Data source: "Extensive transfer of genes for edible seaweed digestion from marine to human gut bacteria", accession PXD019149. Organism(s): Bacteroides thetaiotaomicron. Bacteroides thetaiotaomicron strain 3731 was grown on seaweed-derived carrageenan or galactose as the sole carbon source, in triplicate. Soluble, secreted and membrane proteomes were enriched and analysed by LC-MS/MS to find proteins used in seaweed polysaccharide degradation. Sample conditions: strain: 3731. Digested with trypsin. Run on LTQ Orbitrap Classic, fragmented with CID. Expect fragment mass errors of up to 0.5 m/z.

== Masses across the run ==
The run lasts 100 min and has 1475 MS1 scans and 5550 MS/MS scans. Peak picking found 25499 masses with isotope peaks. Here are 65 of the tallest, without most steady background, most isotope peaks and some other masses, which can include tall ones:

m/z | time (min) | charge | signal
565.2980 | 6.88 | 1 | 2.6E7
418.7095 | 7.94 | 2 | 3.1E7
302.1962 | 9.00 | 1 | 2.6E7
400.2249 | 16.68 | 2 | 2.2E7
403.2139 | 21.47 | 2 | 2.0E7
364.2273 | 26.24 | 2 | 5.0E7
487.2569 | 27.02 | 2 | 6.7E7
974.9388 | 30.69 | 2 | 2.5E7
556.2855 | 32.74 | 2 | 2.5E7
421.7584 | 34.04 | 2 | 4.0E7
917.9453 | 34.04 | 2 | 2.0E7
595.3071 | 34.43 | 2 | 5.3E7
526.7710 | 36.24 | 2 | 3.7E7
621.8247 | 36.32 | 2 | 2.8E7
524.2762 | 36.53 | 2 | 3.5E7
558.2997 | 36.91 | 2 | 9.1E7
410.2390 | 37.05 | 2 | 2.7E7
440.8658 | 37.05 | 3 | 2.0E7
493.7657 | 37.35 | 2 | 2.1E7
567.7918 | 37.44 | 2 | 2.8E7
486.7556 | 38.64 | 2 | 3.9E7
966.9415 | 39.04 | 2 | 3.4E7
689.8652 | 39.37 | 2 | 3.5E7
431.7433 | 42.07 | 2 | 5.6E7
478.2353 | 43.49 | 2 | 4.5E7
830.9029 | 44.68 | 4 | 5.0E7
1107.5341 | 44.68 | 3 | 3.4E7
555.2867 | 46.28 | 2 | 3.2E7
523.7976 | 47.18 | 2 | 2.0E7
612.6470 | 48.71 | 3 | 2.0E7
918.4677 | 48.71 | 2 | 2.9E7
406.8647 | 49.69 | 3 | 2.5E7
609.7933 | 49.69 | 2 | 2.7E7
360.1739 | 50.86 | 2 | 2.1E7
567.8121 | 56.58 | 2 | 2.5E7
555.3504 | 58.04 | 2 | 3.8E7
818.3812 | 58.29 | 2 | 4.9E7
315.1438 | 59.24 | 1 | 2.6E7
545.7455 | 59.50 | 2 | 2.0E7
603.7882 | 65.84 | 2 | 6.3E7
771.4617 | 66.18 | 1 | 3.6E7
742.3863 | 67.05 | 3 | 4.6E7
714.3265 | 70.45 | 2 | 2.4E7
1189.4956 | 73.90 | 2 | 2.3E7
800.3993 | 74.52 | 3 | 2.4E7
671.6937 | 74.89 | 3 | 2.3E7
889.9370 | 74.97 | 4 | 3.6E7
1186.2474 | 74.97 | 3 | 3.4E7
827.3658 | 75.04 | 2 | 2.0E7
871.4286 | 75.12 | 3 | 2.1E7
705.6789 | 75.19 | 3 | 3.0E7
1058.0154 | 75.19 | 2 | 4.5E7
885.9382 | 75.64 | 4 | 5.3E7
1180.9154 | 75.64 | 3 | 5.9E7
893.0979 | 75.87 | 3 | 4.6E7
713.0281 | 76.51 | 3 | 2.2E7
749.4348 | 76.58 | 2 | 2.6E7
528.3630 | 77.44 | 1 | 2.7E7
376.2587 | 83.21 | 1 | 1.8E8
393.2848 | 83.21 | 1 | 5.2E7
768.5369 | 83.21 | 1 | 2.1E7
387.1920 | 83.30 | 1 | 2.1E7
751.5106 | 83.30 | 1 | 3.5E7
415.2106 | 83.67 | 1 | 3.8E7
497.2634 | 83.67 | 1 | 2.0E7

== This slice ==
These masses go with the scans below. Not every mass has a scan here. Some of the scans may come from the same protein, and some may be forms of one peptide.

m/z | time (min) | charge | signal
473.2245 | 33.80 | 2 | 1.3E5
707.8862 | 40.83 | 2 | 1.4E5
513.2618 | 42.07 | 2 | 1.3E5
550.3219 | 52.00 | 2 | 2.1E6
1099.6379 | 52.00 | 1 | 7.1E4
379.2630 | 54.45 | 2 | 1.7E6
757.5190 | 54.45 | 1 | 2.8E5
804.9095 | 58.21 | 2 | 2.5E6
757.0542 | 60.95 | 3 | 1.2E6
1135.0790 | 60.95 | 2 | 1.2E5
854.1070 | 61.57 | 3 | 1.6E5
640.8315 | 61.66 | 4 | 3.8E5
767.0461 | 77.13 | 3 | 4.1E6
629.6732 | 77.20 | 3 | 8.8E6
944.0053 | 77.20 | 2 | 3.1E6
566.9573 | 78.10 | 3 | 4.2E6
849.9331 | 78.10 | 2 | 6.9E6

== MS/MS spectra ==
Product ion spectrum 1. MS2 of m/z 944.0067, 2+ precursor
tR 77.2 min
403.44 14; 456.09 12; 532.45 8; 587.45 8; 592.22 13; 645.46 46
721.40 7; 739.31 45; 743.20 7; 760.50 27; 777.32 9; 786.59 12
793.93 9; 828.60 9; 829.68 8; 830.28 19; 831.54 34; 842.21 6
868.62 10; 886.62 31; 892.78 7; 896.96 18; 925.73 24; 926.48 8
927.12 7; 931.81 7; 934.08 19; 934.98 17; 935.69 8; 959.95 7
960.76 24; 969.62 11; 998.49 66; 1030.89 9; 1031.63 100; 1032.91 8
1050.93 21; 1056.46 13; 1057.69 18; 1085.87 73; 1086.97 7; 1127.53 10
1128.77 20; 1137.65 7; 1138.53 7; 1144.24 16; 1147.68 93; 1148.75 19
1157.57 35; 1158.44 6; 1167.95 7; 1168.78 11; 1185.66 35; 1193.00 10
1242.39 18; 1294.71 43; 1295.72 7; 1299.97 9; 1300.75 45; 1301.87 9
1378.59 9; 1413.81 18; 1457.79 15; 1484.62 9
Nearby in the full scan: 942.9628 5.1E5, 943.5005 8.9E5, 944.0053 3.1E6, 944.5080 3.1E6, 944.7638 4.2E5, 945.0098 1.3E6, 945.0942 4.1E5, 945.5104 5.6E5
Candidate peptides:
#1 DLSSAIDQLLADIEAGKK (99%)
Protein: DUF4254 domain-containing protein (DW011_21330, A0A139KS26)
Peaks accounted for: 403.44 -> y4 | 532.45 -> y5 | 587.45 -> b6 | 645.46 -> y6 | 743.20 -> y14(2+) | 760.50 -> y7 | 786.59 -> y15(2+) | 830.28 -> b8 or y16(2+) | 831.54 -> y8 | 886.62 -> y17(2+) | 1056.46 -> b10 | 1057.69 -> y10 | 1127.53 -> b11 | 1168.78 -> y11-NH3 | 1185.66 -> y11 | 1300.75 -> y12 | 1301.87 -> y12+i | 1413.81 -> y13

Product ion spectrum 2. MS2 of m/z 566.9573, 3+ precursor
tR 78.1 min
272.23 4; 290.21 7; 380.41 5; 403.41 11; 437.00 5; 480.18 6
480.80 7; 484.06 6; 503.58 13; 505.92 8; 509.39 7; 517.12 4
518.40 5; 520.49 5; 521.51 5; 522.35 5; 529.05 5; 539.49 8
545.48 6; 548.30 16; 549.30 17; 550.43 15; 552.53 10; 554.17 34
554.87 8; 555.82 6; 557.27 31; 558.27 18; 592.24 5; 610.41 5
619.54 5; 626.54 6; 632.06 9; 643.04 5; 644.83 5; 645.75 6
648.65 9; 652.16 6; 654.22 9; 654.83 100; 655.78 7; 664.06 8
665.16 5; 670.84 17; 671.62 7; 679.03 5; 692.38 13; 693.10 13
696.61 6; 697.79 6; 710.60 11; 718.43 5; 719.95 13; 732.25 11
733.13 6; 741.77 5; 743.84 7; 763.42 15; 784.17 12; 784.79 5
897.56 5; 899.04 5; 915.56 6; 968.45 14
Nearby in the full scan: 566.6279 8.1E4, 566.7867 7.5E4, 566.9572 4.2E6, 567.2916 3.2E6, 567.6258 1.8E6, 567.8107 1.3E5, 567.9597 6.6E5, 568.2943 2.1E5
Candidate peptides:
#1 TDLVELIDSYFLDR (99%)
Protein: DUF4254 domain-containing protein (DW011_21330, A0A139KS26)
Peaks accounted for: 272.23 -> y2-H2O | 290.21 -> y2 | 403.41 -> y3 | 915.56 -> y7 | 968.45 -> b9-H2O

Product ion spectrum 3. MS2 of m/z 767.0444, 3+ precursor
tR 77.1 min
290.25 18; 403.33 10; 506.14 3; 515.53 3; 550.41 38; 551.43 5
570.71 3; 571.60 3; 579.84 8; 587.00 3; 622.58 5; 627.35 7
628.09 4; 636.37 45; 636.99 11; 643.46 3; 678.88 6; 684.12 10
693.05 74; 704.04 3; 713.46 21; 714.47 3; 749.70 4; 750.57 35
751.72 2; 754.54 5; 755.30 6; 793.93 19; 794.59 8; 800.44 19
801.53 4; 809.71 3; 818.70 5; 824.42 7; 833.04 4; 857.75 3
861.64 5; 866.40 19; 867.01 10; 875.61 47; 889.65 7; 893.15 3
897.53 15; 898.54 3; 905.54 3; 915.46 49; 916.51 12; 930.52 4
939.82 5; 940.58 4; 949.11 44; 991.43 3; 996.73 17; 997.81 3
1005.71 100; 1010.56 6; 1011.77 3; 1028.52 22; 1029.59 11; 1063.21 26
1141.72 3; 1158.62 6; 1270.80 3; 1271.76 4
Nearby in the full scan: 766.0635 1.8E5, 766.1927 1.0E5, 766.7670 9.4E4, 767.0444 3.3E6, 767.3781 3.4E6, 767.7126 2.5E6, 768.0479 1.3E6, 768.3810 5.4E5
Against scan 2, this peptide measures about 600.26 Da heavier. The peaks in common include scan 2's y2, y3 and y7.
Candidate peptides:
#1 SNQDRTDLVELIDSYFLDR (99%)
Protein: DUF4254 domain-containing protein (DW011_21330, A0A139KS26)
Peaks accounted for: 290.25 -> y2 | 403.33 -> y3 | 515.53 -> b9(2+) | 550.41 -> y4 | 551.43 -> y4+i | 579.84 -> b10(2+) | 684.12 -> b12-H2O(2+) | 693.05 -> b12(2+) | 713.46 -> y5 | 714.47 -> y5+i | 750.57 -> b13(2+) | 793.93 -> b14(2+) | 800.44 -> y6 | 801.53 -> y6+i | 866.40 -> b15-H2O(2+) | 875.61 -> b15(2+) | 897.53 -> y7-H2O | 915.46 -> y7 | 916.51 -> y7+i | 930.52 -> b8 | 949.11 -> b16(2+) | 996.73 -> b17-H2O(2+) | 1005.71 -> b17(2+) | 1010.56 -> y8-H2O | 1028.52 -> y8 | 1063.21 -> b18(2+) | 1141.72 -> y9 | 1158.62 -> b10 | 1270.80 -> y10 | 1271.76 -> b11

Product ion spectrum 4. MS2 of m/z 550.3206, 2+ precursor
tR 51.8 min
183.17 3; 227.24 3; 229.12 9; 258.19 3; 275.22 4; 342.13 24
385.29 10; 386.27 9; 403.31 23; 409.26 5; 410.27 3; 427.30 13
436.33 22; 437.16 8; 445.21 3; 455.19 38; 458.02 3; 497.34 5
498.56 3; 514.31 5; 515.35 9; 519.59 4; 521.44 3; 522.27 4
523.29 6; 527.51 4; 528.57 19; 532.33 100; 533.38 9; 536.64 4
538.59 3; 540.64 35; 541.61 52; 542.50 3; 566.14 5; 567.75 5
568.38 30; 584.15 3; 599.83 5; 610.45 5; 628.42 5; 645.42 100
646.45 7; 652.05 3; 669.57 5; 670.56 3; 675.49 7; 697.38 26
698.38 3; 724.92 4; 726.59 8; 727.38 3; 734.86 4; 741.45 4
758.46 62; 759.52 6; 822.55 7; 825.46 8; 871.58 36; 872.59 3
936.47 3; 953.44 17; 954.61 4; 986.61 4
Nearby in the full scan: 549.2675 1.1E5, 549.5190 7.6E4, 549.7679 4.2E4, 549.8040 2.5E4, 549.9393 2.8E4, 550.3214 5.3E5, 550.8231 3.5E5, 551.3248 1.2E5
Candidate peptides:
#1 LDILLEQQK (99%)
Protein: DUF4254 domain-containing protein (DW011_21330, A0A139KS26)
Peaks accounted for: 229.12 -> b2 | 258.19 -> y2-NH3 | 275.22 -> y2 | 342.13 -> b3 | 385.29 -> y3-H2O | 403.31 -> y3 | 427.30 -> a4 or y7-H2O(2+) | 436.33 -> y7(2+) | 455.19 -> b4 | 514.31 -> y4-H2O | 532.33 -> y4 | 533.38 -> y4+i | 541.61 -> parent-H2O(2+) | 568.38 -> b5 | 628.42 -> y5-NH3 | 645.42 -> y5 | 646.45 -> y5+i | 697.38 -> b6 | 698.38 -> b6+i | 741.45 -> y6-NH3 | 758.46 -> y6 | 759.52 -> y6+i | 825.46 -> b7 | 871.58 -> y7 | 872.59 -> y7+i | 936.47 -> b8-NH3 | 953.44 -> b8 | 954.61 -> b8+i | 986.61 -> y8

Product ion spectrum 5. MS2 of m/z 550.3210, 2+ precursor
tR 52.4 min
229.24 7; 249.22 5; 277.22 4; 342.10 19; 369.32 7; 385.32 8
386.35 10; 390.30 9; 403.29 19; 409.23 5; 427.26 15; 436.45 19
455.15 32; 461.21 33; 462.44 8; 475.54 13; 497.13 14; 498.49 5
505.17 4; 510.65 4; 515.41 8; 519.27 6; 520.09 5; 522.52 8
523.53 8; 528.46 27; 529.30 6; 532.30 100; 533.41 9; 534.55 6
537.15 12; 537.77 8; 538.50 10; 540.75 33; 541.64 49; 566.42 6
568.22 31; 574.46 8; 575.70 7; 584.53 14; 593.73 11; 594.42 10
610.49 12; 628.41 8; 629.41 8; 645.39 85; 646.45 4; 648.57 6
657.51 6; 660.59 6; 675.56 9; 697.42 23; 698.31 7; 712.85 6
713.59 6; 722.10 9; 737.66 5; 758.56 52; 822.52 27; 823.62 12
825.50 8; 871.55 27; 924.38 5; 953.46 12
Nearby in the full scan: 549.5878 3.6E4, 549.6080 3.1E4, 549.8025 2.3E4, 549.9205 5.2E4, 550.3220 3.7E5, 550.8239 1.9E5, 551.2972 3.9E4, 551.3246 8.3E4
Same precursor as scan 4. Recurring here: scan 4's b7, b8, y3, y4, y5, y6, y7 and y7(2+).
Candidate peptides:
#1 LDILLEQQK (99%)
Protein: DUF4254 domain-containing protein (DW011_21330, A0A139KS26)
Peaks accounted for: 229.24 -> b2 | 342.10 -> b3 | 385.32 -> y3-H2O | 403.29 -> y3 | 427.26 -> y7-H2O(2+) or a4 | 436.45 -> y7(2+) | 455.15 -> b4 | 515.41 -> y4-NH3 | 532.30 -> y4 | 533.41 -> y4+i | 541.64 -> parent-H2O(2+) | 568.22 -> b5 | 628.41 -> y5-NH3 | 645.39 -> y5 | 646.45 -> y5+i | 697.42 -> b6 | 698.31 -> b6+i | 758.56 -> y6 | 825.50 -> b7 | 871.55 -> y7 | 953.46 -> b8

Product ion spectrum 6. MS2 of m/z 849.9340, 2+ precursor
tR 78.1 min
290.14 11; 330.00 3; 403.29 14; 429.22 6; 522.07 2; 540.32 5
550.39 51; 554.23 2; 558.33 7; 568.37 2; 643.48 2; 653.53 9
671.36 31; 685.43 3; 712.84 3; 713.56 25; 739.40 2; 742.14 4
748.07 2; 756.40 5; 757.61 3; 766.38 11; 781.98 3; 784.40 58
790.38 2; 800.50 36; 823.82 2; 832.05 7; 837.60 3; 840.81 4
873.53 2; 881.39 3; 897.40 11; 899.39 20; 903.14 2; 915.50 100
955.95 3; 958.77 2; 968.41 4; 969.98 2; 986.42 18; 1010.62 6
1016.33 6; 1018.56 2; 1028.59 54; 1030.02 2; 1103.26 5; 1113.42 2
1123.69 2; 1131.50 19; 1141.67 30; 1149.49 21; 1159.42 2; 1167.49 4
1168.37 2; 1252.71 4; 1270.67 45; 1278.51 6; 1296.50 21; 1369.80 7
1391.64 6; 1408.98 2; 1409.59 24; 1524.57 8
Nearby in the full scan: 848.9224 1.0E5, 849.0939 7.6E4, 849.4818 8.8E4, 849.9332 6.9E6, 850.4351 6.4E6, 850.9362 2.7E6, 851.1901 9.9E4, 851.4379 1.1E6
The same neutral mass as scan 2, at another charge and at about the same time. Recurring here: scan 2's y2, y3 and y7.
Candidate peptides:
#1 TDLVELIDSYFLDR (99%)
Protein: DUF4254 domain-containing protein (DW011_21330, A0A139KS26)
Peaks accounted for: 290.14 -> y2 | 403.29 -> y3 | 429.22 -> b4 | 540.32 -> b5-H2O | 550.39 -> y4 | 558.33 -> b5 | 643.48 -> a6 | 653.53 -> b6-H2O | 671.36 -> b6 | 685.43 -> y11(2+) | 713.56 -> y5 | 742.14 -> y12(2+) | 756.40 -> a7 | 766.38 -> b7-H2O | 784.40 -> b7 | 800.50 -> y6 | 881.39 -> b8-H2O | 897.40 -> y7-H2O | 899.39 -> b8 | 915.50 -> y7 | 968.41 -> b9-H2O | 986.42 -> b9 | 1010.62 -> y8-H2O | 1028.59 -> y8 | 1123.69 -> y9-H2O | 1131.50 -> b10-H2O | 1141.67 -> y9 | 1149.49 -> b10 | 1252.71 -> y10-H2O | 1270.67 -> y10 | 1296.50 -> b11 | 1369.80 -> y11 | 1391.64 -> b12-H2O | 1409.59 -> b12 | 1524.57 -> b13

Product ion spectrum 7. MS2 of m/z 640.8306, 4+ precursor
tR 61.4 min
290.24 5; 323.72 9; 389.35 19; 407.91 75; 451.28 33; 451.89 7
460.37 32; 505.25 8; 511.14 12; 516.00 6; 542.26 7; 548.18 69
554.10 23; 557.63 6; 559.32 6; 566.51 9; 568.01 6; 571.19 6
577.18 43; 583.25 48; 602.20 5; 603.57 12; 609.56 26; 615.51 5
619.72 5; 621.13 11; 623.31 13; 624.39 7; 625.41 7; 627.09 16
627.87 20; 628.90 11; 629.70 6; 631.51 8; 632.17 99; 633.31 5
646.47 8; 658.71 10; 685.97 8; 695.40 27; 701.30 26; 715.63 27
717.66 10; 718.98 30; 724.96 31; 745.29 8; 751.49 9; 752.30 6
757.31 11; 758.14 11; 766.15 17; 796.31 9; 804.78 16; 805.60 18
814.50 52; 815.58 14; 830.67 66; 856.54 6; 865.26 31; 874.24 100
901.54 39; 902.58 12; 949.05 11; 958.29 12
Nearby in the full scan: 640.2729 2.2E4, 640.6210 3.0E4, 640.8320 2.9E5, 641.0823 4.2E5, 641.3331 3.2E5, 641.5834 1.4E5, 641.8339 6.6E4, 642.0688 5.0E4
Candidate peptides:
#1 YKDVKPLADATINTESPAWAVDR (99%)
Protein: DUF4254 domain-containing protein (DW011_21330, A0A139KS26)
Peaks accounted for: 290.24 -> y2 | 323.72 -> y5(2+) | 389.35 -> y3 | 407.91 -> y7(2+) | 451.28 -> y8(2+) | 460.37 -> y4 | 566.51 -> y10(2+) | 583.25 -> b16(3+) | 602.20 -> b11(2+) | 623.31 -> y11(2+) | 646.47 -> y5 | 658.71 -> b12(2+) | 685.97 -> y19(3+) | 701.30 -> b19(3+) | 715.63 -> b13(2+) | 717.66 -> y6 | 718.98 -> y20(3+) | 724.96 -> b20(3+) | 766.15 -> y14(2+) or b14(2+) | 796.31 -> b22(3+) or y7-H2O | 814.50 -> y7 | 815.58 -> y7+i | 830.67 -> b15(2+) | 865.26 -> b16-H2O(2+) | 874.24 -> b16(2+) | 901.54 -> y8 | 902.58 -> y8+i | 949.05 -> b18-H2O(2+) | 958.29 -> b18(2+)

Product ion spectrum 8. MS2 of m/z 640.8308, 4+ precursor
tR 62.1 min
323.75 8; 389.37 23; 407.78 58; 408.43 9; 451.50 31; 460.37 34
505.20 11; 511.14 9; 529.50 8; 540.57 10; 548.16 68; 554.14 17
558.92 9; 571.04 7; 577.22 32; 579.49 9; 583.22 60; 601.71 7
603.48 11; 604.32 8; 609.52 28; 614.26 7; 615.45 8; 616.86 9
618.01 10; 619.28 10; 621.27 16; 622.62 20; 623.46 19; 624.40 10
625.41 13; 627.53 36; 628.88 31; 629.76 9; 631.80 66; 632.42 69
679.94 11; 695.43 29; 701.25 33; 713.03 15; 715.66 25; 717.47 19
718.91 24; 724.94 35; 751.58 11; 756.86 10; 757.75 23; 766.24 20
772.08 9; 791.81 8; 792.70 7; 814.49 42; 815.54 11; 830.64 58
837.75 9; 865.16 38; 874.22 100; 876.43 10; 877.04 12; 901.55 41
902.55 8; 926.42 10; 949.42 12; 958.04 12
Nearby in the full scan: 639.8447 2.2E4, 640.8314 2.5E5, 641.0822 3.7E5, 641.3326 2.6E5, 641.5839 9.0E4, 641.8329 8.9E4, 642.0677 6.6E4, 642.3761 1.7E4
Same precursor as scan 7. The peaks in common include that scan's b20(3+), y3, y4, y6, y7, y7(2+), y8 and y8(2+).
Candidate peptides:
#1 YKDVKPLADATINTESPAWAVDR (99%)
Protein: DUF4254 domain-containing protein (DW011_21330, A0A139KS26)
Peaks accounted for: 389.37 -> y3 | 407.78 -> y7(2+) | 451.50 -> y8(2+) | 460.37 -> y4 | 583.22 -> b16(3+) | 601.71 -> b11(2+) | 614.26 -> y11-H2O(2+) | 679.94 -> y12(2+) | 701.25 -> b19(3+) | 715.66 -> b13(2+) | 717.47 -> y6 | 724.94 -> b20(3+) | 766.24 -> b14(2+) or y14(2+) | 814.49 -> y7 | 815.54 -> y7+i | 830.64 -> b15(2+) | 874.22 -> b16(2+) | 901.55 -> y8 | 902.55 -> y8+i | 958.04 -> b18(2+)

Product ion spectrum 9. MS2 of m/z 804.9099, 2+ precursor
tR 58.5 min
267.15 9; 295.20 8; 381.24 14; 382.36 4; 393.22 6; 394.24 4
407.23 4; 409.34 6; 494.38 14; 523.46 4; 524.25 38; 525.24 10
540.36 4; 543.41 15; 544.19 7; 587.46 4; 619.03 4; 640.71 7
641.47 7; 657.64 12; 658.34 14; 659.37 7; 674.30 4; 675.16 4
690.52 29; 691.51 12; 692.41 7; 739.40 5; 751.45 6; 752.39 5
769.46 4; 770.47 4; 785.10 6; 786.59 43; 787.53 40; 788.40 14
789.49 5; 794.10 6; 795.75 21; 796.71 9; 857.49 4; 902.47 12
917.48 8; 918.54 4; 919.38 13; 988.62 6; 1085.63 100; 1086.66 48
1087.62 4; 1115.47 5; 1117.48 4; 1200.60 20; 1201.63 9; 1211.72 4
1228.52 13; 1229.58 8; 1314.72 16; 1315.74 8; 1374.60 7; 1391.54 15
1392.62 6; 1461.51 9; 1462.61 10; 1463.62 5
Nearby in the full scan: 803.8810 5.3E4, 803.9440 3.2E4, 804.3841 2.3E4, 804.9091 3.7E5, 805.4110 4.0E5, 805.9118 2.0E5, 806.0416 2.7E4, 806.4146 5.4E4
Candidate peptides:
#1 MYNDPALNPVLYAK (99%)
Protein: DUF4254 domain-containing protein (DW011_21330, A0A139KS26)
Peaks accounted for: 267.15 -> a2 | 295.20 -> b2 | 381.24 -> y3 or a3 | 409.34 -> b3 | 494.38 -> y4 | 524.25 -> b4 | 525.24 -> b4+i | 543.41 -> y10(2+) | 658.34 -> y12(2+) | 674.30 -> b6-H2O | 675.16 -> b6-NH3 | 690.52 -> y6 | 691.51 -> y6+i | 739.40 -> y13(2+) | 795.75 -> parent-H2O(2+) | 902.47 -> b8-NH3 | 917.48 -> y8 | 918.54 -> y8+i | 919.38 -> b8 | 988.62 -> y9 | 1085.63 -> y10 | 1086.66 -> y10+i | 1115.47 -> b10 | 1200.60 -> y11 | 1201.63 -> y11+i | 1211.72 -> b11-NH3 | 1228.52 -> b11 | 1229.58 -> b11+i | 1314.72 -> y12 | 1315.74 -> y12+i | 1374.60 -> b12-NH3 | 1391.54 -> b12 | 1392.62 -> b12+i | 1462.61 -> b13 | 1463.62 -> b13+i

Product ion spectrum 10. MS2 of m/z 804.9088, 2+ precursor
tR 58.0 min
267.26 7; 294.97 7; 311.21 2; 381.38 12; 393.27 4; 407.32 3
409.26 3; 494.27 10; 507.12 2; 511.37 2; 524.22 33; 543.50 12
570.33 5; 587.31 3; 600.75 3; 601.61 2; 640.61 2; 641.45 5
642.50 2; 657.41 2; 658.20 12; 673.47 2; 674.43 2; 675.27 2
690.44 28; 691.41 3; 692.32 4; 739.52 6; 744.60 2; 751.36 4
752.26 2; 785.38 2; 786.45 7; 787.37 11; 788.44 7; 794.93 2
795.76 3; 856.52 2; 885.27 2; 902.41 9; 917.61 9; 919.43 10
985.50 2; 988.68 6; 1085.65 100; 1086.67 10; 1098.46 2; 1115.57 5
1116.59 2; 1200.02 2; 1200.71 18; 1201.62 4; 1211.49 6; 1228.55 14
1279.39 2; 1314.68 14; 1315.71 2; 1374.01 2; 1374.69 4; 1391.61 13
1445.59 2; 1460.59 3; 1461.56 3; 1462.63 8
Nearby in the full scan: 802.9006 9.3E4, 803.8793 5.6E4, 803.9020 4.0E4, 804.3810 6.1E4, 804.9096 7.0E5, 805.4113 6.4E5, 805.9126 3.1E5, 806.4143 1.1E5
Same precursor as scan 9. The peaks in common include scan 9's y8, y9, y10, y10(2+), y11, y12, y12(2+) and y13(2+).
Candidate peptides:
#1 MYNDPALNPVLYAK (99%)
Protein: DUF4254 domain-containing protein (DW011_21330, A0A139KS26)
Peaks accounted for: 267.26 -> a2 | 381.38 -> y3 | 409.26 -> b3 | 494.27 -> y4 | 507.12 -> b4-NH3 | 524.22 -> b4 | 543.50 -> y10(2+) | 658.20 -> y12(2+) | 690.44 -> y6 | 691.41 -> y6+i | 692.32 -> b6 | 739.52 -> y13(2+) | 786.45 -> y7-H2O | 787.37 -> b7-H2O | 902.41 -> b8-NH3 | 917.61 -> y8 | 919.43 -> b8 | 988.68 -> y9 | 1085.65 -> y10 | 1086.67 -> y10+i | 1098.46 -> b10-NH3 | 1115.57 -> b10 | 1116.59 -> b10+i | 1200.71 -> y11 | 1201.62 -> y11+i | 1228.55 -> b11 | 1314.68 -> y12 | 1315.71 -> y12+i | 1374.69 -> b12-NH3 | 1391.61 -> b12 | 1462.63 -> b13

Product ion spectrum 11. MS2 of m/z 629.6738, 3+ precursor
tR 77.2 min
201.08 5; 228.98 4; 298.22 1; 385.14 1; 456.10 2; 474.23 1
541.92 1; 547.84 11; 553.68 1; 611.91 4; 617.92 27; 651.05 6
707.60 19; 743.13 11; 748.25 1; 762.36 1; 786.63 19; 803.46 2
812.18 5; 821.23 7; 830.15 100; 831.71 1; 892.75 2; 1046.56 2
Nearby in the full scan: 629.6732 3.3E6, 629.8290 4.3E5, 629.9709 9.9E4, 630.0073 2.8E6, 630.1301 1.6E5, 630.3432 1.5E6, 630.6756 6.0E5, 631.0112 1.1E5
Candidate peptides:
#1 DLSSAIDQLLADIEAGKK (90%)
Protein: DUF4254 domain-containing protein (DW011_21330, A0A139KS26)
Peaks accounted for: 201.08 -> a2 | 228.98 -> b2 | 547.84 -> y16-H2O(3+) | 651.05 -> y12(2+) | 707.60 -> y13(2+) | 743.13 -> y14(2+) or b14(2+) | 786.63 -> y15(2+) | 812.18 -> b8-H2O | 830.15 -> y16(2+) or b8

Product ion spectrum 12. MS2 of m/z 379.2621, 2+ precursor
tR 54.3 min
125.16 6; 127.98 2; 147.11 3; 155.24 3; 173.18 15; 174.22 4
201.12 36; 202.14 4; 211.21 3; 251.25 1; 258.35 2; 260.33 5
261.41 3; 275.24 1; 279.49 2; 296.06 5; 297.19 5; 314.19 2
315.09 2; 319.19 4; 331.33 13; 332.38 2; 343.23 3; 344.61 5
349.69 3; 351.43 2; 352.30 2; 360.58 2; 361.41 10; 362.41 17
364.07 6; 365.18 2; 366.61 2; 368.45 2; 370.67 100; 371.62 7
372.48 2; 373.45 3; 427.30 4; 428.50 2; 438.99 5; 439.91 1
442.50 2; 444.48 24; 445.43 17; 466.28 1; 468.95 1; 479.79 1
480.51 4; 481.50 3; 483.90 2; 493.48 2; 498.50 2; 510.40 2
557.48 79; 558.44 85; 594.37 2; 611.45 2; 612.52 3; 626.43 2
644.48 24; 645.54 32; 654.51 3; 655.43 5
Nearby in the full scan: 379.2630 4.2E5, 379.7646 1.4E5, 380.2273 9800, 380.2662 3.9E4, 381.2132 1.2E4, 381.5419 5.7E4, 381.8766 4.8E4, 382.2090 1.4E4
Candidate peptides:
#1 LSILALK (90%)
Protein: DUF4254 domain-containing protein (DW011_21330, A0A139KS26)
Peaks accounted for: 147.11 -> y1 | 173.18 -> a2 | 201.12 -> b2 | 260.33 -> y2 | 331.33 -> y3 | 370.67 -> parent-H2O(2+) | 444.48 -> y4 | 480.51 -> b5-H2O | 498.50 -> b5 | 557.48 -> y5 | 611.45 -> b6 | 626.43 -> y6-H2O | 644.48 -> y6

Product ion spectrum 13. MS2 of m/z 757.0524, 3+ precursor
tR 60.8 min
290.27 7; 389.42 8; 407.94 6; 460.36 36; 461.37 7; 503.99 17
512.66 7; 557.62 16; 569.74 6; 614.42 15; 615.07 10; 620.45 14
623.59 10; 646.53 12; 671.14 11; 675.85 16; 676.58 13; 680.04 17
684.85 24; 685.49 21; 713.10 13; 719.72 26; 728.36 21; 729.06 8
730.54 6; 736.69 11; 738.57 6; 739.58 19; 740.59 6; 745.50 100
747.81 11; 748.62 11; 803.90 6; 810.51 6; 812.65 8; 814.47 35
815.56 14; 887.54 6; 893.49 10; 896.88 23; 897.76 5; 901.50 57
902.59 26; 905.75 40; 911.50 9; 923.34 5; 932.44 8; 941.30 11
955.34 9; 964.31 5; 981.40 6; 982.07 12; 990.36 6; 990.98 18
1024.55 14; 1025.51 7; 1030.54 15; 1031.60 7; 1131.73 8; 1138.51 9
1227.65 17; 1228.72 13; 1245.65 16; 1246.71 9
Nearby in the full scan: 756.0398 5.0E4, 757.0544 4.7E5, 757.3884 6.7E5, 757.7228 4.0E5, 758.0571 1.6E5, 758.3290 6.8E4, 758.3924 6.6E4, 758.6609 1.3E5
Against scan 7, this peptide measures about 291.16 Da lighter. Shared peaks include scan 7's y2, y4, y7, y7(2+), y8 and y11(2+). Moved by the same mass, divided by the ion's charge: scan 7's b13(2+) to 569.74 (b11(2+) here), b15(2+) to 684.85 (b13(2+) here), b16(2+) to 728.36 (b14(2+) here), b18(2+) to 812.65 (b16(2+) here).
Candidate peptides:
#1 DVKPLADATINTESPAWAVDR (99%)
Protein: DUF4254 domain-containing protein (DW011_21330, A0A139KS26)
Peaks accounted for: 290.27 -> y2 | 407.94 -> y7(2+) | 460.36 -> y4 | 461.37 -> y4+i | 503.99 -> b10-H2O(2+) | 569.74 -> b11(2+) | 614.42 -> y11-H2O(2+) | 620.45 -> b12(2+) | 623.59 -> y11(2+) | 675.85 -> b13-H2O(2+) | 680.04 -> y12(2+) | 684.85 -> b13(2+) | 728.36 -> b14(2+) | 730.54 -> y13(2+) | 739.58 -> b7 | 740.59 -> b7+i | 810.51 -> b8 | 812.65 -> b16(2+) | 814.47 -> y7 | 815.56 -> y7+i | 893.49 -> b9-H2O | 901.50 -> y8 | 902.59 -> y8+i | 905.75 -> b17(2+) | 911.50 -> b9 | 941.30 -> b18(2+) | 964.31 -> y18(2+) | 990.98 -> b19(2+) | 1024.55 -> b10 | 1025.51 -> b10+i | 1030.54 -> y9 | 1031.60 -> y9+i | 1131.73 -> y10 | 1138.51 -> b11 | 1227.65 -> y11-H2O | 1228.72 -> y11-H2O+i | 1245.65 -> y11 | 1246.71 -> y11+i

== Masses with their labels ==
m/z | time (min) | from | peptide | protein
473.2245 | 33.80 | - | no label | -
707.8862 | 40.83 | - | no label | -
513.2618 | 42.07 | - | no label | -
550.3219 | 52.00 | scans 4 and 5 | LDILLEQQK | DUF4254 domain-containing protein (A0A139KS26)
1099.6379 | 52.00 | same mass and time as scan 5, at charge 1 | LDILLEQQK | DUF4254 domain-containing protein (A0A139KS26)
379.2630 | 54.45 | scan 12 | LSILALK | DUF4254 domain-containing protein (A0A139KS26)
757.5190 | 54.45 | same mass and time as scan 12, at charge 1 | LSILALK | DUF4254 domain-containing protein (A0A139KS26)
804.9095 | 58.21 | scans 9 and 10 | MYNDPALNPVLYAK | DUF4254 domain-containing protein (A0A139KS26)
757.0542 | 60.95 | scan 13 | DVKPLADATINTESPAWAVDR | DUF4254 domain-containing protein (A0A139KS26)
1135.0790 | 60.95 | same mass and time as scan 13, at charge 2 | DVKPLADATINTESPAWAVDR | DUF4254 domain-containing protein (A0A139KS26)
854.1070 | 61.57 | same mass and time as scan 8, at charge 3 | YKDVKPLADATINTESPAWAVDR | DUF4254 domain-containing protein (A0A139KS26)
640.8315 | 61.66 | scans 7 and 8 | YKDVKPLADATINTESPAWAVDR | DUF4254 domain-containing protein (A0A139KS26)
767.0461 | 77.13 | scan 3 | SNQDRTDLVELIDSYFLDR | DUF4254 domain-containing protein (A0A139KS26)
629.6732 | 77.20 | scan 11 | DLSSAIDQLLADIEAGKK | DUF4254 domain-containing protein (A0A139KS26)
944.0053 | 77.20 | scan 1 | DLSSAIDQLLADIEAGKK | DUF4254 domain-containing protein (A0A139KS26)
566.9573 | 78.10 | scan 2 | TDLVELIDSYFLDR | DUF4254 domain-containing protein (A0A139KS26)
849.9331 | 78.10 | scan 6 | TDLVELIDSYFLDR | DUF4254 domain-containing protein (A0A139KS26)

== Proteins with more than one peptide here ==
- Scans 1, 2, 3, 4, 5, 6, 7, 8, 9, 10, 11, 12 and 13: 8 peptides of DUF4254 domain-containing protein (DW011_21330, A0A139KS26). These scans cover residues 78-126, 151-177 and 187-200 of its 201 residues.